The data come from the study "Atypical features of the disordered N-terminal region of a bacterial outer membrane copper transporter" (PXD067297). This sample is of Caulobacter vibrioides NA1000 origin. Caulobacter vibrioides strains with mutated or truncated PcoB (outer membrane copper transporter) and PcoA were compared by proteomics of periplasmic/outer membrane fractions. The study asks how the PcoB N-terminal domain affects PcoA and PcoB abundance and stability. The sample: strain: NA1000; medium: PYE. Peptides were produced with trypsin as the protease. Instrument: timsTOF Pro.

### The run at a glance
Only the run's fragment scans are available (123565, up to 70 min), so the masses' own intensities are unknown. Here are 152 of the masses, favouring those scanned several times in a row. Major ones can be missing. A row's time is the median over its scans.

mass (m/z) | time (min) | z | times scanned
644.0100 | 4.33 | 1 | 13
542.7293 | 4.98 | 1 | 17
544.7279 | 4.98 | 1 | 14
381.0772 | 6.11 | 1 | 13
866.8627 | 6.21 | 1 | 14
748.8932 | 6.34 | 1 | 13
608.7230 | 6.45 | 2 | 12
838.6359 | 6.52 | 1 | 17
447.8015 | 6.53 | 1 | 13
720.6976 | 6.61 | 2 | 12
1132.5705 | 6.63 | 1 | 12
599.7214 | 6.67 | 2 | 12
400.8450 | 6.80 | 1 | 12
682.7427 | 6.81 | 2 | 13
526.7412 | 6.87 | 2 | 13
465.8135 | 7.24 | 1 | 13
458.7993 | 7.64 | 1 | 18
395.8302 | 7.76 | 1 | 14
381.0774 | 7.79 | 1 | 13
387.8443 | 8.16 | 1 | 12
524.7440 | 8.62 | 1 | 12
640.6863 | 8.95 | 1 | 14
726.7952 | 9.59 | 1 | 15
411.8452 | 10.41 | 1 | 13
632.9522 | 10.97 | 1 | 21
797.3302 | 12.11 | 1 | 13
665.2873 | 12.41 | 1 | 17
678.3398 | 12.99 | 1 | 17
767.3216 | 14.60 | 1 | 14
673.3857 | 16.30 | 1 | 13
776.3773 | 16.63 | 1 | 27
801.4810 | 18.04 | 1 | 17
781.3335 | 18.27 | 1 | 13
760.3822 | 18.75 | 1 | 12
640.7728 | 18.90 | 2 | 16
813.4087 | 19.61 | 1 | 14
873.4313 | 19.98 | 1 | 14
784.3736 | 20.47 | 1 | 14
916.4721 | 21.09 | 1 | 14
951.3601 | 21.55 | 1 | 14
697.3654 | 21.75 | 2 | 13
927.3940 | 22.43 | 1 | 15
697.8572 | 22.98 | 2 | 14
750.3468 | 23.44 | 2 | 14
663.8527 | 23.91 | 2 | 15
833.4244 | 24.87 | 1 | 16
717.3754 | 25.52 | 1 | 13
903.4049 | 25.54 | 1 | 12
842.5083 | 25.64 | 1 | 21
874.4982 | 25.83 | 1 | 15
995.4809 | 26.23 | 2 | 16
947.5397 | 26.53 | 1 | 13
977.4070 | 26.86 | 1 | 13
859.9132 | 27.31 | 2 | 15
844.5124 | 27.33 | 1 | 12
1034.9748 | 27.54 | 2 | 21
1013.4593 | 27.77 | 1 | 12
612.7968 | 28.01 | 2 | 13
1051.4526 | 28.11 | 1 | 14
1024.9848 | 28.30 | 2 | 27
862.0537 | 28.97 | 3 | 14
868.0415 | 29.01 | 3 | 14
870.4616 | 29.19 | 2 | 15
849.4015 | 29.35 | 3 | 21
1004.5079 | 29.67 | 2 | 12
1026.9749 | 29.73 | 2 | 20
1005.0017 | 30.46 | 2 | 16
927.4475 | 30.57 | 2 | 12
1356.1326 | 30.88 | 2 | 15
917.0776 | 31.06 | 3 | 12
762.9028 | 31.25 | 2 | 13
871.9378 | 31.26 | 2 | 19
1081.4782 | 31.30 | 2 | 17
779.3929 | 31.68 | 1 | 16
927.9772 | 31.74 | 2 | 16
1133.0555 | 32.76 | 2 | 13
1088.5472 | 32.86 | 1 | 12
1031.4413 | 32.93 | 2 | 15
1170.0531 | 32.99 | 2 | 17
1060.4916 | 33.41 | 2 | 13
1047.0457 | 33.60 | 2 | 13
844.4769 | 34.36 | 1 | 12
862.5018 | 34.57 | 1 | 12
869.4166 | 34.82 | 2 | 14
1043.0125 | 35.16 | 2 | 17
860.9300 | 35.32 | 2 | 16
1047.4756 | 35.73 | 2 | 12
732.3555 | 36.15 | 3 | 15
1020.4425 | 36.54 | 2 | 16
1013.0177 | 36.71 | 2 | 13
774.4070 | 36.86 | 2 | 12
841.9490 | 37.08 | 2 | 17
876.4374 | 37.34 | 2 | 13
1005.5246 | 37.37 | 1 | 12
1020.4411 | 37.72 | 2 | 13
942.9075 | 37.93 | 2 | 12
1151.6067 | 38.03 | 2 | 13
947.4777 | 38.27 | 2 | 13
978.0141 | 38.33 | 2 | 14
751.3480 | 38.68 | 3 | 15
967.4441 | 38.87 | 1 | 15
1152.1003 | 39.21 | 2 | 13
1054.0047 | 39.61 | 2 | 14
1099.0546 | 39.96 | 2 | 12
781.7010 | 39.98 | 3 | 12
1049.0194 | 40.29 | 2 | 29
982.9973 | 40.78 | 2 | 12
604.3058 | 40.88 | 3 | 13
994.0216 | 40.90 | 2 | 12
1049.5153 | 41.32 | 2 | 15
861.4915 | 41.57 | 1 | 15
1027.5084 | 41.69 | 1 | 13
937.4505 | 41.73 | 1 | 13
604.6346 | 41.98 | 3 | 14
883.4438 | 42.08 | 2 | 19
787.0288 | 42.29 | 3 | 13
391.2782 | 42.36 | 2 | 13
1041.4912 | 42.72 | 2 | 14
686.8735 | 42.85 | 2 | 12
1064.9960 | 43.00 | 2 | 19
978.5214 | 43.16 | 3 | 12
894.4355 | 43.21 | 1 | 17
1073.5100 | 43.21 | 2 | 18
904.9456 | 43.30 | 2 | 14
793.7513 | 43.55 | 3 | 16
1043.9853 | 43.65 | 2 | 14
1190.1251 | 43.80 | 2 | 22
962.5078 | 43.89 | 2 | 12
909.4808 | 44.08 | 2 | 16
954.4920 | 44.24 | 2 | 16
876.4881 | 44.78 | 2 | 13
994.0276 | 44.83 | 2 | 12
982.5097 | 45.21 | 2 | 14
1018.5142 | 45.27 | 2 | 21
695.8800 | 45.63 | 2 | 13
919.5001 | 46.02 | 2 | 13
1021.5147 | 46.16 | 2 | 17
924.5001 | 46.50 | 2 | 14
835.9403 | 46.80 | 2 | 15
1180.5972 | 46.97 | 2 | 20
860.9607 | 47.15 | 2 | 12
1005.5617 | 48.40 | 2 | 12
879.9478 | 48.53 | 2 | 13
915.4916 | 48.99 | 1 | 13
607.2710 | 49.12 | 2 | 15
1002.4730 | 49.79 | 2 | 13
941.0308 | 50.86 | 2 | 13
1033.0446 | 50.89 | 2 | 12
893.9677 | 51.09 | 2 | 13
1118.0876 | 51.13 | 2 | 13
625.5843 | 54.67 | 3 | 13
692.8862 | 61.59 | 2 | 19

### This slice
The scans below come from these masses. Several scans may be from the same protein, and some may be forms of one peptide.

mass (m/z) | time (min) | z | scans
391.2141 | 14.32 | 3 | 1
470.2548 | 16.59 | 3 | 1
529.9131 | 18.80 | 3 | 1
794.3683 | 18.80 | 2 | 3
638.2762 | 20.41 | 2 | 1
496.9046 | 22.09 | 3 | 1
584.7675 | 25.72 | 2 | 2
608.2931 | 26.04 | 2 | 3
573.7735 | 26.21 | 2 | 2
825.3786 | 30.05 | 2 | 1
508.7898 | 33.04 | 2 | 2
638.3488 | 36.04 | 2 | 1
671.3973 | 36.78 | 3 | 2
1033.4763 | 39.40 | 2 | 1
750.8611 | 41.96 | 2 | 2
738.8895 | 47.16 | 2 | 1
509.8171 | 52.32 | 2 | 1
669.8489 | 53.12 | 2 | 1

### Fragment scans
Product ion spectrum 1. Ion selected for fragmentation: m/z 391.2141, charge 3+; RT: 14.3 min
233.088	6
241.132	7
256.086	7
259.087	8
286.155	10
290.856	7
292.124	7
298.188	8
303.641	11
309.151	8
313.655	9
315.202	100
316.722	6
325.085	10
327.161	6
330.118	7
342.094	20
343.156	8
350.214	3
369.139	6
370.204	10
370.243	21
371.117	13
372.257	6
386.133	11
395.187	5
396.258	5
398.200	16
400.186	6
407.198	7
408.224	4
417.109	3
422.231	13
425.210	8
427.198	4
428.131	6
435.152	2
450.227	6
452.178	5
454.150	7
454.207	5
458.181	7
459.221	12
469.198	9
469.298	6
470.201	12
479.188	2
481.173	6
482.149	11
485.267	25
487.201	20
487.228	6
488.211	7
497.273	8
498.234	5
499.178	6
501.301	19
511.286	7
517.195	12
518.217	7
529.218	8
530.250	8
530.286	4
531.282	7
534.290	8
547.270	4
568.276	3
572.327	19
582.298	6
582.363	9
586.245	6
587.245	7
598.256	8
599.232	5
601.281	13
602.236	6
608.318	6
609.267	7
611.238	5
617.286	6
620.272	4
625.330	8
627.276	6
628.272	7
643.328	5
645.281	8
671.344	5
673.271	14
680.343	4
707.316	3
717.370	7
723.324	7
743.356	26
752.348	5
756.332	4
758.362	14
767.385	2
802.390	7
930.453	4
Match: IKQDDASVPAK
Confidence: 0.99
Explained peaks: 315.20 y(3), 501.30 y(5), 802.39 y(8), 930.45 y(9), 370.24 b(3), 485.27 b(4), 758.36 b(7), 396.26 y(4)-H2O, 327.16 b(6)-H2O²⁺

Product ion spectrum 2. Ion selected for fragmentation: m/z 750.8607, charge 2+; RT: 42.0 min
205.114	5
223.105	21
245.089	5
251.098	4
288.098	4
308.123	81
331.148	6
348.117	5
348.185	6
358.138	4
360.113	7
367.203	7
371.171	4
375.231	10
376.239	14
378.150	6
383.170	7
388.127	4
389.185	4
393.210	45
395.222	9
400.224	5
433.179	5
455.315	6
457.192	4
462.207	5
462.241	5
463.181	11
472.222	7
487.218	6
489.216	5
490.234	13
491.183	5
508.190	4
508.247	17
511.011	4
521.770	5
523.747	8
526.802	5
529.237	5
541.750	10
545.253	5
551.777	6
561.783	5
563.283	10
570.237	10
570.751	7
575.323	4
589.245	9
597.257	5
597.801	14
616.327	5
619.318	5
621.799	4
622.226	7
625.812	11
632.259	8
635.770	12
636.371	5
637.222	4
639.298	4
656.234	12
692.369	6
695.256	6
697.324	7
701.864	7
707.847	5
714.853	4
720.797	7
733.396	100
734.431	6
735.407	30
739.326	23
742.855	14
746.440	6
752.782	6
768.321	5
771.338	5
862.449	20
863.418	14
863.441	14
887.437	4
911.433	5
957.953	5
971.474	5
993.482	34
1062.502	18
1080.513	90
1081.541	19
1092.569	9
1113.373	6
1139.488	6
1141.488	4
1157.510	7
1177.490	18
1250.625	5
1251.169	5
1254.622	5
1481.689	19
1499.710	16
Match: SYGISMEPNFSIR
Confidence: 0.99
Explained peaks: 375.23 y(3), 733.40 y(6), 367.20 y(6)²⁺, 862.45 y(7), 993.48 y(8), 1080.51 y(9), 1250.63 y(11), 625.81 y(11)²⁺, 251.10 b(2), 308.12 b(3), 508.25 b(5), 768.32 b(7), 619.32 y(5)-NH3, 1062.50 y(9)-H2O, 490.23 b(5)-H2O, 223.11 a(2), 389.19 int. GISM

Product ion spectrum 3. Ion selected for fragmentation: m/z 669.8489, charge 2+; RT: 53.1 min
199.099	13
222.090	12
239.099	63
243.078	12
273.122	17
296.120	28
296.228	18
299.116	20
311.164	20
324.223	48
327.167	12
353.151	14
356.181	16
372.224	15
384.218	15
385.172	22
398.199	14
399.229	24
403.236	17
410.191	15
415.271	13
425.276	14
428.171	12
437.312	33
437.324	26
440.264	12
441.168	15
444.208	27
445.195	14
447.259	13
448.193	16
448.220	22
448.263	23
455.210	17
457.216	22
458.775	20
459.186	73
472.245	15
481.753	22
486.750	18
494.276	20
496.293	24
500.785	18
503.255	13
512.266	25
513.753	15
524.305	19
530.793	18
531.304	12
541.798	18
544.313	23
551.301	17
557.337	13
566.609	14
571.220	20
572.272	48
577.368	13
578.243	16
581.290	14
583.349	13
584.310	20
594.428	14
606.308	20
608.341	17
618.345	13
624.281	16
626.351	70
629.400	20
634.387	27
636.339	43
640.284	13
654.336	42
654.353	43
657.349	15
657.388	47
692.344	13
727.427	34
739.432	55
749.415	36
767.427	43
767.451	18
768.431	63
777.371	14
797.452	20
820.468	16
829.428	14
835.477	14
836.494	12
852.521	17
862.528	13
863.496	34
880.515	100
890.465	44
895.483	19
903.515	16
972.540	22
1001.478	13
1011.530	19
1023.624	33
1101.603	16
Match: LDGSAPLLLYGYG
Confidence: 0.99
Explained peaks: 239.10 y(2), 296.12 y(3), 459.19 y(4), 572.27 y(5), 895.48 y(8), 444.21 b(5), 654.35 b(7), 767.43 b(8), 880.52 b(9), 636.34 b(7)-H2O, 749.42 b(8)-H2O, 626.35 a(7), 739.43 a(8), 852.52 a(9), 437.31 int. PLLL, 447.26 int. LLYG

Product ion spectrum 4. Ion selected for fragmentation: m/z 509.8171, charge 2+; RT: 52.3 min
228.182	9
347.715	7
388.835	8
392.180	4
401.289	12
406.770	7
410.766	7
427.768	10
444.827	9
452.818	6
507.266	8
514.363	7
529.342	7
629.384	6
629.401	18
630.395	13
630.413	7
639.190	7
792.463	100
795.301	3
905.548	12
Match: LLYDLLLR
Confidence: 0.99
Explained peaks: 401.29 y(3), 629.40 y(5), 792.46 y(6), 905.55 y(7), 392.18 int. LYD

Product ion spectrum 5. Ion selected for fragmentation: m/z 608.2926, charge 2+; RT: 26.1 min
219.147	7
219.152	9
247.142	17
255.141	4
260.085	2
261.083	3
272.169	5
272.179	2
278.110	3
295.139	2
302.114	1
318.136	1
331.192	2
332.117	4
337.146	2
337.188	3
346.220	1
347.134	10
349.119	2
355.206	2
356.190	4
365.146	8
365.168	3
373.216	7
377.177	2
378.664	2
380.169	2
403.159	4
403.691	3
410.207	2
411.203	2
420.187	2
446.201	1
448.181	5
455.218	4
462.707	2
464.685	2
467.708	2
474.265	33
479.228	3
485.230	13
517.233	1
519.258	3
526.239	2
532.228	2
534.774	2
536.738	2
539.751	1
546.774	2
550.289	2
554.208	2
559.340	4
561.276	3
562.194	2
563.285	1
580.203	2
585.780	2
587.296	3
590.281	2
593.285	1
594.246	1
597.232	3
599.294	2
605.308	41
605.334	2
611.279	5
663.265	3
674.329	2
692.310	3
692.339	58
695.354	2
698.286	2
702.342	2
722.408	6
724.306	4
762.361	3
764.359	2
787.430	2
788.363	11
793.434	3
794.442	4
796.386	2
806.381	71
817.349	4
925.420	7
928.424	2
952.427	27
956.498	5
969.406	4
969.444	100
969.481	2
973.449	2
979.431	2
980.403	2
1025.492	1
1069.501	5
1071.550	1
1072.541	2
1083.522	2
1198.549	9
Match: FVYNSMTTPR
Confidence: 0.99
Explained peaks: 272.17 y(2), 373.22 y(3), 474.27 y(4), 605.31 y(5), 692.34 y(6), 806.38 y(7), 403.69 y(7)²⁺, 969.44 y(8), 485.23 y(8)²⁺, 247.14 b(2), 410.21 b(3), 611.28 b(5), 255.14 y(2)-NH3, 355.21 y(3)-H2O, 356.19 y(3)-NH3, 587.30 y(5)-H2O, 674.33 y(6)-H2O, 788.36 y(7)-H2O, 952.43 y(8)-NH3, 526.24 y(9)-NH3²⁺, 594.25 b(5)-NH3, 724.31 b(6)-H2O, 219.15 a(2), 599.29 prec-H2O²⁺, 278.11 int. YN, 347.13 int. YNS-H2O, 365.15 int. YNS

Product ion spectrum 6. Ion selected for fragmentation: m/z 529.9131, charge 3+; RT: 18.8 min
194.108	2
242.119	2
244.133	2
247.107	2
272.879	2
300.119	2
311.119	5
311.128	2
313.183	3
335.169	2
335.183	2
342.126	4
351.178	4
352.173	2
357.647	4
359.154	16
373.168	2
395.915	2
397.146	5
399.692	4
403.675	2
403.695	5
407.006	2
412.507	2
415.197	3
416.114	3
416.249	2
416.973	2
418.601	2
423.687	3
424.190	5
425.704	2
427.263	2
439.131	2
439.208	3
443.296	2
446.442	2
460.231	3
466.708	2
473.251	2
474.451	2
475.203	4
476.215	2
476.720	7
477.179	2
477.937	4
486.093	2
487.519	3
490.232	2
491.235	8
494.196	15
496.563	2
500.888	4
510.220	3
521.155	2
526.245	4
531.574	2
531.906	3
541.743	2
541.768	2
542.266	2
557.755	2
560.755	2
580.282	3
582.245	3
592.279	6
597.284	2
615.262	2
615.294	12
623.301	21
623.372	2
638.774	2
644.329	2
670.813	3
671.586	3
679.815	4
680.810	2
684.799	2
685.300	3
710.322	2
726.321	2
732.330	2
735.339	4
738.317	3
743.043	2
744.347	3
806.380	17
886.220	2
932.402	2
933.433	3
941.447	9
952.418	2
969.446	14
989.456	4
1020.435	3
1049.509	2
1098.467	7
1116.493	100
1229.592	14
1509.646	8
Match: TQEIPSGHDPSKYE
Confidence: 0.99
Explained peaks: 311.13 y(2), 526.25 y(4), 623.30 y(5), 738.32 y(6), 932.40 y(8), 466.71 y(8)²⁺, 510.22 y(9)²⁺, 1116.49 y(10), 1229.59 y(11), 615.29 y(11)²⁺, 679.82 y(12)²⁺, 359.15 b(3), 425.70 b(8)²⁺, 1098.47 y(10)-H2O, 670.81 y(12)-H2O²⁺, 735.34 y(13)-NH3²⁺, 342.13 b(3)-NH3, 300.12 int. DPS, 313.18 int. PSK, 397.15 int. SGHD, 494.20 int. PSGHD

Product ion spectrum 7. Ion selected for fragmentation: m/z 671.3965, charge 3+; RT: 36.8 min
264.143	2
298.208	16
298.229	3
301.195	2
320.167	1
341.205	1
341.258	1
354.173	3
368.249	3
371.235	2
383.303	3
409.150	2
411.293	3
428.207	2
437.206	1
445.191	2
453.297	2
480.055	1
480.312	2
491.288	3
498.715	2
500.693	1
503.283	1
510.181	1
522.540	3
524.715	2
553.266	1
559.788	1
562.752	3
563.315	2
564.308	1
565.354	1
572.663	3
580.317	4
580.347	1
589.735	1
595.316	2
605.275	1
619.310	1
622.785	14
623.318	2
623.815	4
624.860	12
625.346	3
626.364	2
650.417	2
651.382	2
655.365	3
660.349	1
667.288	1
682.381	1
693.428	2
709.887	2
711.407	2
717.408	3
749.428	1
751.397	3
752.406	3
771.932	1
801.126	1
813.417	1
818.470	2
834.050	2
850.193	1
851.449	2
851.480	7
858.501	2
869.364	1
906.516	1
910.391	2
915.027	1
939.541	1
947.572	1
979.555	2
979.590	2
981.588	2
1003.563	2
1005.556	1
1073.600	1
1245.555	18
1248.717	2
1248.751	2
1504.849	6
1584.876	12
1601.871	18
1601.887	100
Match: ALLIPAANPTAKPVVFHPR
Confidence: 0.99
Explained peaks: 655.37 y(5), 851.48 y(7), 979.59 y(8), 1248.72 y(11), 624.86 y(11)²⁺, 717.41 y(13)²⁺, 1504.85 y(14), 1601.89 y(15), 298.21 b(3), 411.29 b(4), 650.42 b(7), 1584.88 y(15)-NH3, 383.30 a(4)

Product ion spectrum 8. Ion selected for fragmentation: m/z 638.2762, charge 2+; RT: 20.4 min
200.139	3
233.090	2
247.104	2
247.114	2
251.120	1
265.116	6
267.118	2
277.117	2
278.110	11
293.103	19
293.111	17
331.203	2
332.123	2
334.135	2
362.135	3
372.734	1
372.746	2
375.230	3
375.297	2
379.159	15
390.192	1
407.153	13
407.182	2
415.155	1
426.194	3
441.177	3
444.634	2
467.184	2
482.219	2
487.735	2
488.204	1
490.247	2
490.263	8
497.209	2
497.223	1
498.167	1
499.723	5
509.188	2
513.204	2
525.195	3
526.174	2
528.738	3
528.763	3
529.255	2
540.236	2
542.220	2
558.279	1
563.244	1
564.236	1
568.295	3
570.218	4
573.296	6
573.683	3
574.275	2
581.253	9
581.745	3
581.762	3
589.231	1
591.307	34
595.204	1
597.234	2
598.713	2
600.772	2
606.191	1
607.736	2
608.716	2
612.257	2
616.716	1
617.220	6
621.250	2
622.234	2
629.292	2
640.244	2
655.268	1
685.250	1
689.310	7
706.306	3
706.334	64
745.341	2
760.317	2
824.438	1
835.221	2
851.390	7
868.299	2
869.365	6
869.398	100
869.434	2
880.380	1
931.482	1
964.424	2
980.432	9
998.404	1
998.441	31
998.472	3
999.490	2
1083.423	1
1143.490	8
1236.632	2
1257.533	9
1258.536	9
Match: GGYEYDTDTVR
Confidence: 0.99
Explained peaks: 375.23 y(3), 490.26 y(4), 591.31 y(5), 706.33 y(6), 869.40 y(7), 998.44 y(8), 499.72 y(8)²⁺, 581.25 y(9)²⁺, 278.11 b(3), 407.15 b(4), 570.22 b(5), 685.25 b(6), 573.30 y(5)-H2O, 574.28 y(5)-NH3, 689.31 y(6)-NH3, 851.39 y(7)-H2O, 426.19 y(7)-H2O²⁺, 980.43 y(8)-H2O, 1143.49 y(9)-H2O, 1083.42 b(10)-H2O, 379.16 a(4), 542.22 a(5), 265.12 int. YE-CO, 293.11 int. YE, 509.19 int. EYDT

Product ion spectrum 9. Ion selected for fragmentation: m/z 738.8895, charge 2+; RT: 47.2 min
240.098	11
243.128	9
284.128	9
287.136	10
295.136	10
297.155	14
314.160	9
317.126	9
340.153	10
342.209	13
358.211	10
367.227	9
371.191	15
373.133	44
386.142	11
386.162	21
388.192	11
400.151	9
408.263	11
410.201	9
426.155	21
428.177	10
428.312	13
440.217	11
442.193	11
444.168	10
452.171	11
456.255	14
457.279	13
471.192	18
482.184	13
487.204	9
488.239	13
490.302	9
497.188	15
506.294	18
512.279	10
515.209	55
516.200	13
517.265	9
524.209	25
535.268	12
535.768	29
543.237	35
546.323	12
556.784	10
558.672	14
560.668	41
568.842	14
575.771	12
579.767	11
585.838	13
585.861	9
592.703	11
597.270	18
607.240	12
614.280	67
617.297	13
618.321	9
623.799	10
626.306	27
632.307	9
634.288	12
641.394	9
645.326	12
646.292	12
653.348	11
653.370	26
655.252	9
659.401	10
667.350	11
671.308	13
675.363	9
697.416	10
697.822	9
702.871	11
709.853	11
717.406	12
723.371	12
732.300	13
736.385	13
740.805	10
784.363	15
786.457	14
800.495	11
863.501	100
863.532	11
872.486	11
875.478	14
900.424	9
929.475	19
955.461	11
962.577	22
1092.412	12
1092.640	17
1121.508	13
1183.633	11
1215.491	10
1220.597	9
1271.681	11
Match: AADGAEVPIFVLM[Oxidation]K
Confidence: 0.90
Explained peaks: 506.29 y(4), 653.37 y(5), 863.50 y(7), 962.58 y(8), 546.32 y(9)²⁺, 386.16 b(5), 515.21 b(6), 614.28 b(7), 1183.63 b(12), 240.10 b(3)-H2O, 358.21 int. PIF, 373.13 int. DGAE, 457.28 int. VPIF

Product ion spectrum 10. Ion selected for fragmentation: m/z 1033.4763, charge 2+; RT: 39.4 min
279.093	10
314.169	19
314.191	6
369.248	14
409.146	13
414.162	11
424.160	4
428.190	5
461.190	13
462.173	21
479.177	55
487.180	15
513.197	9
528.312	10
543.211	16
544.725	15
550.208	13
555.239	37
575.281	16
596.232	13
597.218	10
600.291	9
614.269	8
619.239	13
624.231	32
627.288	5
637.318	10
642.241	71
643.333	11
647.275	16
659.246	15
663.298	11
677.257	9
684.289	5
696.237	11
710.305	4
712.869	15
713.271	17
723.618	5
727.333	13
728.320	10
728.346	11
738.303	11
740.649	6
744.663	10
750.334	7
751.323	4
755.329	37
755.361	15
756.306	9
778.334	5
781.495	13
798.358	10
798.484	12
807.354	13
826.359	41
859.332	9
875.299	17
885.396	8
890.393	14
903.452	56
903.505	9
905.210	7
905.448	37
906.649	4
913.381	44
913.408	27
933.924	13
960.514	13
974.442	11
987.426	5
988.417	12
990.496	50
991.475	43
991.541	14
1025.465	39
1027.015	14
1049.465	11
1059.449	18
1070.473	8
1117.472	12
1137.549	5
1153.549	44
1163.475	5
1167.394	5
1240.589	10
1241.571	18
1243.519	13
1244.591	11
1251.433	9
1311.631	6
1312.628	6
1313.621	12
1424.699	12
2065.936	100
Match: EAYDYIASYSPYDNIGPK
Confidence: 0.98
Explained peaks: 528.31 y(5), 643.33 y(6), 903.45 y(8), 990.50 y(9), 1153.55 y(10), 1240.59 y(11), 1311.63 y(12), 1424.70 y(13), 712.87 y(13)²⁺, 479.18 b(4), 642.24 b(5), 755.33 b(6), 826.36 b(7), 913.38 b(8), 1163.48 b(10), 624.23 b(5)-H2O, 885.40 a(8), 2065.94 prec, 513.20 int. AYDY, 1312.63 y(12) 13C

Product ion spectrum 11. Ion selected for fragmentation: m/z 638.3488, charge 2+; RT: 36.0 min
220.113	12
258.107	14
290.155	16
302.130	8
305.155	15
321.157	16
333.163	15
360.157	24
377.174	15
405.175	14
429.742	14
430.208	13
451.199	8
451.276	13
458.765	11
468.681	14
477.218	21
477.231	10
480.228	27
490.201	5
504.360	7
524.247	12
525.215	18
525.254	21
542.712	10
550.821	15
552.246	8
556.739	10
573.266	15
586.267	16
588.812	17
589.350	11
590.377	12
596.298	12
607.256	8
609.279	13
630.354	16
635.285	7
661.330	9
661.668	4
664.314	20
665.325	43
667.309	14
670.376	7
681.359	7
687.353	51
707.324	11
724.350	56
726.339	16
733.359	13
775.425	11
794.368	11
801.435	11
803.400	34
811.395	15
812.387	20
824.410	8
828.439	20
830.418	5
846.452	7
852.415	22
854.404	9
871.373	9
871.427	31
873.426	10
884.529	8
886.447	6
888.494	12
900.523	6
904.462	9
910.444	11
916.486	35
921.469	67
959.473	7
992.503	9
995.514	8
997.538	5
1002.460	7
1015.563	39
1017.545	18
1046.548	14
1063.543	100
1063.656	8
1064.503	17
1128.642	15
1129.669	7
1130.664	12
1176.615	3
Match: VIAAPHPLTDLE
Confidence: 0.99
Explained peaks: 477.22 y(4), 687.35 y(6), 824.41 y(7), 921.47 y(8), 992.50 y(9), 1063.54 y(10), 1176.62 y(11), 588.81 y(11)²⁺, 589.35 b(6), 900.52 b(9), 1015.56 b(10), 1128.64 b(11), 997.54 b(10)-H2O, 661.33 int. PHPLTD

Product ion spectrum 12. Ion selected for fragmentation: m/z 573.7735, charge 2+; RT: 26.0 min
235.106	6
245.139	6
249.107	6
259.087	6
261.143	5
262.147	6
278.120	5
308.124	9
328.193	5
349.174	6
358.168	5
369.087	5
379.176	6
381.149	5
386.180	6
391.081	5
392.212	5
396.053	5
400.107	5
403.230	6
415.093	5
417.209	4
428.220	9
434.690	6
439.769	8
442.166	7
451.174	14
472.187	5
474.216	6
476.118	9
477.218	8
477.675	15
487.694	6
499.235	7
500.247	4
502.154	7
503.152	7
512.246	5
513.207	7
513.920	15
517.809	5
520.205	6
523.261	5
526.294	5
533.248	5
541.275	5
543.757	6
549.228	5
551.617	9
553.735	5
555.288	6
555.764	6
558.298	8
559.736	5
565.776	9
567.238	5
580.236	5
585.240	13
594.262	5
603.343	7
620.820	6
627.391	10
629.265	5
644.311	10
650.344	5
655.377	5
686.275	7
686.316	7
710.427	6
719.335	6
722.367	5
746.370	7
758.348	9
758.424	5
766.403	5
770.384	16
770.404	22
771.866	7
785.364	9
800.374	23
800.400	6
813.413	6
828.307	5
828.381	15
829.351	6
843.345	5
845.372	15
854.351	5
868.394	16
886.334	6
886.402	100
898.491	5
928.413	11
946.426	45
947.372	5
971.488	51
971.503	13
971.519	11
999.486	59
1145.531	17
Match: TVTFHGDAGLE
Confidence: 0.99
Explained peaks: 261.14 y(2), 845.37 y(8), 946.43 y(9), 523.26 y(10)²⁺, 758.35 b(7), 886.40 b(9), 999.49 b(10), 500.25 b(10)²⁺, 928.41 y(9)-H2O, 868.39 b(9)-H2O, 971.49 a(10), 381.15 int. HGDA, 386.18 int. TFH

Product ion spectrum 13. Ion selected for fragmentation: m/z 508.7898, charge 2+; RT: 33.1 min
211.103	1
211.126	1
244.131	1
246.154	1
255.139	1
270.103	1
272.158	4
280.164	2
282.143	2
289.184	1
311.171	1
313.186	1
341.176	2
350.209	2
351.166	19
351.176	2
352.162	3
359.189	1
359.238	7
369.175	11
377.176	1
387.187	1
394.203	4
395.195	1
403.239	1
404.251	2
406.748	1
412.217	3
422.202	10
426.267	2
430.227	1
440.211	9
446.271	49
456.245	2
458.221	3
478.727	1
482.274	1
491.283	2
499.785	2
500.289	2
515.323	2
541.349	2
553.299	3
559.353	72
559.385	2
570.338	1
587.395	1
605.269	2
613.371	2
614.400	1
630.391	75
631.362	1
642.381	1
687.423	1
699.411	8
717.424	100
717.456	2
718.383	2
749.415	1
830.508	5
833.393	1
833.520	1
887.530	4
Match: EGLSALSIAR
Confidence: 0.99
Explained peaks: 246.15 y(2), 359.24 y(3), 446.27 y(4), 559.35 y(5), 630.39 y(6), 717.42 y(7), 830.51 y(8), 887.53 y(9), 387.19 b(4), 458.22 b(5), 541.35 y(5)-H2O, 613.37 y(6)-NH3, 699.41 y(7)-H2O, 350.21 y(7)-H2O²⁺, 406.75 y(8)-H2O²⁺, 282.14 b(3)-H2O, 369.18 b(4)-H2O, 440.21 b(5)-H2O, 553.30 b(6)-H2O, 272.16 a(3), 359.19 a(4), 430.23 a(5), 499.79 prec-H2O²⁺, 500.29 prec-H2O²⁺ 13C

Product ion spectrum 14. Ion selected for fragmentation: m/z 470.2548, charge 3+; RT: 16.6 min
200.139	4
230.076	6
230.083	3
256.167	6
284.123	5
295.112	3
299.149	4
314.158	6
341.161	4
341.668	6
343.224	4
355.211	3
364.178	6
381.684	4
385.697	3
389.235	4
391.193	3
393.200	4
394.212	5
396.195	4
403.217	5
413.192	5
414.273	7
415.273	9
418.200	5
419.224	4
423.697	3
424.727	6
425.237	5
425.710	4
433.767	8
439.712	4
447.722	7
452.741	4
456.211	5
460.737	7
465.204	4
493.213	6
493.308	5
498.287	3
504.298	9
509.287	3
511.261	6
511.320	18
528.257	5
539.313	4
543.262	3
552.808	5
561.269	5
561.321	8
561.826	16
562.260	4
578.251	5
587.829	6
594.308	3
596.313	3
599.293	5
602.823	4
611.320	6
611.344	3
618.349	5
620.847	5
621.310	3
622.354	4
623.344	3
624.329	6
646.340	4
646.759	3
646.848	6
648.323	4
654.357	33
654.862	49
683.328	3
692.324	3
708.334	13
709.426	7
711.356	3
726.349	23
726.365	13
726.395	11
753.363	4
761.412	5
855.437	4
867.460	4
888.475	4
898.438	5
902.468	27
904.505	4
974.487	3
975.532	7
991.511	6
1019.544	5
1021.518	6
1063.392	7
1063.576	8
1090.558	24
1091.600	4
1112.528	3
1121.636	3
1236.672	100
Match: TADNAARPTPPVAK
Confidence: 0.99
Explained peaks: 414.27 y(4), 511.32 y(5), 256.17 y(5)²⁺, 709.43 y(7), 355.21 y(7)²⁺, 504.30 y(10)²⁺, 1121.64 y(11), 561.32 y(11)²⁺, 1236.67 y(12), 654.36 y(13)²⁺, 898.44 b(9), 596.31 b(12)²⁺, 200.14 y(2)-H2O, 552.81 y(11)-NH3²⁺, 341.67 b(7)-H2O²⁺, 654.86 y(13)²⁺ 13C

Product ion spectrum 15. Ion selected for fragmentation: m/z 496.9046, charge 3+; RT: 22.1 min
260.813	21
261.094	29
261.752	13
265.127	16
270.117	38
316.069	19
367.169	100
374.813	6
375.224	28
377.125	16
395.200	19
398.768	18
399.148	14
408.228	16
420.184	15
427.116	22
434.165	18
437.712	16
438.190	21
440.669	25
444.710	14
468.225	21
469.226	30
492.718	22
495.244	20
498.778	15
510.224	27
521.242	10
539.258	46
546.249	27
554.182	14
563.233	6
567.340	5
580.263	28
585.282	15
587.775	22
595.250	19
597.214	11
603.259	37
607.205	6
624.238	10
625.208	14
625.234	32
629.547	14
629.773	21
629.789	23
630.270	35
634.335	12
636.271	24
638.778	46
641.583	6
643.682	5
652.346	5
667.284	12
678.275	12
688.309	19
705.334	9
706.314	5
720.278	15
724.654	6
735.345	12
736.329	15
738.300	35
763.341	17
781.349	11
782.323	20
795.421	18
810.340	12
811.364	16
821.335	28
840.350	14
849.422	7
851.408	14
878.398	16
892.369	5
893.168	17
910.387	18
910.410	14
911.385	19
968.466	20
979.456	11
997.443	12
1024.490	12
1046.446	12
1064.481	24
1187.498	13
Match: LVADADDHLATPGHG
Confidence: 0.99
Explained peaks: 270.12 y(3), 367.17 y(4), 468.23 y(5), 539.26 y(6), 652.35 y(7), 395.20 y(8)²⁺, 510.22 y(10)²⁺, 603.26 y(12)²⁺, 638.78 y(13)²⁺, 688.31 y(14)²⁺, 585.28 b(6), 521.24 y(6)-H2O, 634.34 y(7)-H2O, 1187.50 y(12)-H2O, 629.77 y(13)-H2O²⁺, 629.79 b(13)-H2O²⁺

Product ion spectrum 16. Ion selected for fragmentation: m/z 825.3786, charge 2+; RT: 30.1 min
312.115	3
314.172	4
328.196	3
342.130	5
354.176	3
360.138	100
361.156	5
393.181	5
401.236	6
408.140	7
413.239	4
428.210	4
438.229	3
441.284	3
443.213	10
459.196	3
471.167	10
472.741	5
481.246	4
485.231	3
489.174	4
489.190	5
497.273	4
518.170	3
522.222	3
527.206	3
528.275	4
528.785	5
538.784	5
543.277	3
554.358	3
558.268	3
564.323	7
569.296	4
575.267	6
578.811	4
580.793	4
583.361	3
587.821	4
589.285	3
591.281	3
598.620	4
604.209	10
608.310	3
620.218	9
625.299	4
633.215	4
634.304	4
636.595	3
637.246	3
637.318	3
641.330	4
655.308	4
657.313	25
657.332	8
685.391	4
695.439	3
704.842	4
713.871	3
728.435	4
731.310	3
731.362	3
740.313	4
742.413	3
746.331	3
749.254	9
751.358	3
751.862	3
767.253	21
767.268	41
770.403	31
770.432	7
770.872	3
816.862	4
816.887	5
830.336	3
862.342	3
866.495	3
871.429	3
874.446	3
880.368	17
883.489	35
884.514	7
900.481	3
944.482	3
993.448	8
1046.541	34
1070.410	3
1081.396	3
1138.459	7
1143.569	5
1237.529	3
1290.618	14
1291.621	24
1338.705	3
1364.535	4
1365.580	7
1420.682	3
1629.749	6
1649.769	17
Match: GAAKDDVLIYDEPDE
Confidence: 0.99
Explained peaks: 360.14 y(3), 489.19 y(4), 604.21 y(5), 767.27 y(6), 880.37 y(7), 993.45 y(8), 328.20 b(4), 657.31 b(7), 770.40 b(8), 883.49 b(9), 1046.54 b(10), 1290.62 b(12), 751.86 b(14)²⁺, 342.13 y(3)-H2O, 471.17 y(4)-H2O, 749.25 y(6)-H2O, 862.34 y(7)-H2O, 1143.57 b(11)-H2O, 742.41 a(8), 816.86 prec-NH3²⁺, 408.14 int. YDE, 443.21 int. DDVL

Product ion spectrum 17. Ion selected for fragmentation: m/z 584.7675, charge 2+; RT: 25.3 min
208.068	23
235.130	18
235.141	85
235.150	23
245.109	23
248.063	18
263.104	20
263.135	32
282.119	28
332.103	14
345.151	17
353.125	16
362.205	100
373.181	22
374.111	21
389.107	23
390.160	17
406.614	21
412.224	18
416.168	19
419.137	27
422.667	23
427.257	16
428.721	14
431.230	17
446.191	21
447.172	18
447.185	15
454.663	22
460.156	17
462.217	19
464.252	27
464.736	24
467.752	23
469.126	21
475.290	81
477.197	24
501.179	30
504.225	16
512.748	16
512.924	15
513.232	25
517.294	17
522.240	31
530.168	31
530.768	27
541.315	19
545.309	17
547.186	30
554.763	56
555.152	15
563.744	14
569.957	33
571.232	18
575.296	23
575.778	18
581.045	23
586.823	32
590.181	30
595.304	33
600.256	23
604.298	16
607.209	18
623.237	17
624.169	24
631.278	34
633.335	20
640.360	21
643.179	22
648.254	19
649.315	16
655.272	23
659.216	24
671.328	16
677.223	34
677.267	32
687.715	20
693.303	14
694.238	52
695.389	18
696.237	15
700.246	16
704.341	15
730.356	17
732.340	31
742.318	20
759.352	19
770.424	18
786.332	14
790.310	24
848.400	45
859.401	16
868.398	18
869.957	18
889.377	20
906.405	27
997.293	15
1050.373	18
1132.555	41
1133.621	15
Match: YVVISC[Carbamidomethyl]GNQE
Confidence: 0.99
Explained peaks: 390.16 y(3), 447.19 y(4), 607.21 y(5), 694.24 y(6), 906.41 y(8), 263.14 b(2), 362.21 b(3), 475.29 b(4), 590.18 y(5)-NH3, 677.22 y(6)-NH3, 790.31 y(7)-NH3, 889.38 y(8)-NH3, 704.34 b(6)-H2O, 235.14 a(2), 332.10 int. C[Carbamidomethyl]GN, 460.16 int. C[Carbamidomethyl]GNQ

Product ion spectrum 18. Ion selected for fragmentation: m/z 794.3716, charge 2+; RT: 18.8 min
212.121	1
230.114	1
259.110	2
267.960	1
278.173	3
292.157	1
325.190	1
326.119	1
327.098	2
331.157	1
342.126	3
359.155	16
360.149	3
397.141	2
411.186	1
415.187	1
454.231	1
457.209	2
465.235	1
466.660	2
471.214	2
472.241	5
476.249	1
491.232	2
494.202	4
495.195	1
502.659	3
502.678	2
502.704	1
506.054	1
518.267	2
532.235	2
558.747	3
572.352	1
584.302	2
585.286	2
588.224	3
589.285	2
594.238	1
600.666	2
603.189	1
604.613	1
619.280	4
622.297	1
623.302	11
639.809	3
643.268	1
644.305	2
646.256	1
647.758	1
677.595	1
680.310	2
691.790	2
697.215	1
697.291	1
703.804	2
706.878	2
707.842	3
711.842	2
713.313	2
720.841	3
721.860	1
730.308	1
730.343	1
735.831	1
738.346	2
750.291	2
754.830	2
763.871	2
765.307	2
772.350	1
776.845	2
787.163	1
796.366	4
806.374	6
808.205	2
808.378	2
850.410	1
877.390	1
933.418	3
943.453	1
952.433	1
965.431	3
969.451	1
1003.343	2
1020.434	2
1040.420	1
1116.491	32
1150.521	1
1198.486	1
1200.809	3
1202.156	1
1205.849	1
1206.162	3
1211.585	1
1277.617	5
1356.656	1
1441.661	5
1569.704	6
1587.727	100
The same neutral mass as scan 6, in a different charge state and at about the same time. The peaks in common include that scan's b(3), y(5) and y(10).
Match: TQEIPSGHDPSKYE
Confidence: 0.98
Explained peaks: 623.30 y(5), 1116.49 y(10), 558.75 y(10)²⁺, 230.11 b(2), 359.16 b(3), 472.24 b(4), 850.41 b(8), 965.43 b(9), 1277.62 b(12), 720.84 b(13)²⁺, 1211.59 y(11)-H2O, 342.13 b(3)-NH3, 454.23 b(4)-H2O, 711.84 b(13)-H2O²⁺, 331.16 a(3), 1587.73 prec, 476.25 int. PSKY, 494.20 int. PSGHD

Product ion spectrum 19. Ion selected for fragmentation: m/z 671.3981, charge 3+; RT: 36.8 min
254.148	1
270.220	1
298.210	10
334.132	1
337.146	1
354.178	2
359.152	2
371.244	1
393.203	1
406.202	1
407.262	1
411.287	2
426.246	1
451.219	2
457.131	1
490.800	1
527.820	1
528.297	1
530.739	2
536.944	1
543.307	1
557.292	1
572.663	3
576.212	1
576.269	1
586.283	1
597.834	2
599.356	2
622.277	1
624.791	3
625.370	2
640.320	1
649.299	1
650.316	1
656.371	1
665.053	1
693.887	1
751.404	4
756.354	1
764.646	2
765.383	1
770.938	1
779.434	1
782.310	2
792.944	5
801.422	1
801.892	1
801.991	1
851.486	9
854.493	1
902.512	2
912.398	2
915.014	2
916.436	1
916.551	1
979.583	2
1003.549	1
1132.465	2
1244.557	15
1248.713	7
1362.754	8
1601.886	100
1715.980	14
Same precursor as scan 7 and at about the same time. Recurring here: that scan's b(3), y(7), y(8), y(11) and y(15).
Match: ALLIPAANPTAKPVVFHPR
Confidence: 0.90
Explained peaks: 851.49 y(7), 426.25 y(7)²⁺, 979.58 y(8), 1248.71 y(11), 1362.75 y(12), 1601.89 y(15), 298.21 b(3), 270.22 a(3), 354.18 int. PAAN

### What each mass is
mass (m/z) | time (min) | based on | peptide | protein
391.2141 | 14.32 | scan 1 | IKQDDASVPAK | ptrB
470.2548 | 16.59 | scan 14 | TADNAARPTPPVAK | ptrB
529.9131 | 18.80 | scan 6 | TQEIPSGHDPSKYE | ptrB
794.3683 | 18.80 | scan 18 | TQEIPSGHDPSKYE | ptrB
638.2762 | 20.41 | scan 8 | GGYEYDTDTVR | ptrB
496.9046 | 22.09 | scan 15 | LVADADDHLATPGHG | Uncharacterized protein (A0A0H3C818)
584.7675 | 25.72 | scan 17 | YVVISC[Carbamidomethyl]GNQE | ptrB
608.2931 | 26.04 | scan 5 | FVYNSMTTPR | ptrB
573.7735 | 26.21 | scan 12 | TVTFHGDAGLE | Uncharacterized protein (A0A0H3C818)
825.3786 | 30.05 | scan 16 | GAAKDDVLIYDEPDE | ptrB
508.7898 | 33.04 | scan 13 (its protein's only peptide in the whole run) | EGLSALSIAR | divK (rests on one peptide)
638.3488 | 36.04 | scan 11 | VIAAPHPLTDLE | Uncharacterized protein (A0A0H3C818)
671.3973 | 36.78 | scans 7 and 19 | ALLIPAANPTAKPVVFHPR | ptrB
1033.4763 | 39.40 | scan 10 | EAYDYIASYSPYDNIGPK | ptrB
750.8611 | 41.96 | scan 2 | SYGISMEPNFSIR | ptrB
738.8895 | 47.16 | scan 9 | AADGAEVPIFVLM[Oxidation]K | ptrB
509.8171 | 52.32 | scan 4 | LLYDLLLR | Uncharacterized protein (A0A0H3C818)
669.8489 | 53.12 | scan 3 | LDGSAPLLLYGYG | ptrB

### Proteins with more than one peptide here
- Scans 1, 2, 3, 5, 6, 7, 8, 9, 10, 14, 16, 17, 18 and 19: 12 peptides of Protease II PtrB (ptrB, A0A0H3C724). These scans cover residues 31-44, 116-126, 251-265, 279-288, 292-310, 411-431, 448-461, 469-482, 487-512 and 634-651 of its 730 residues.
- Scans 4, 11, 12 and 15: 4 peptides of Uncharacterized protein (CCNA_00887, A0A0H3C818). These scans cover residues 13-31, 111-122 and 140-154 of its 154 residues.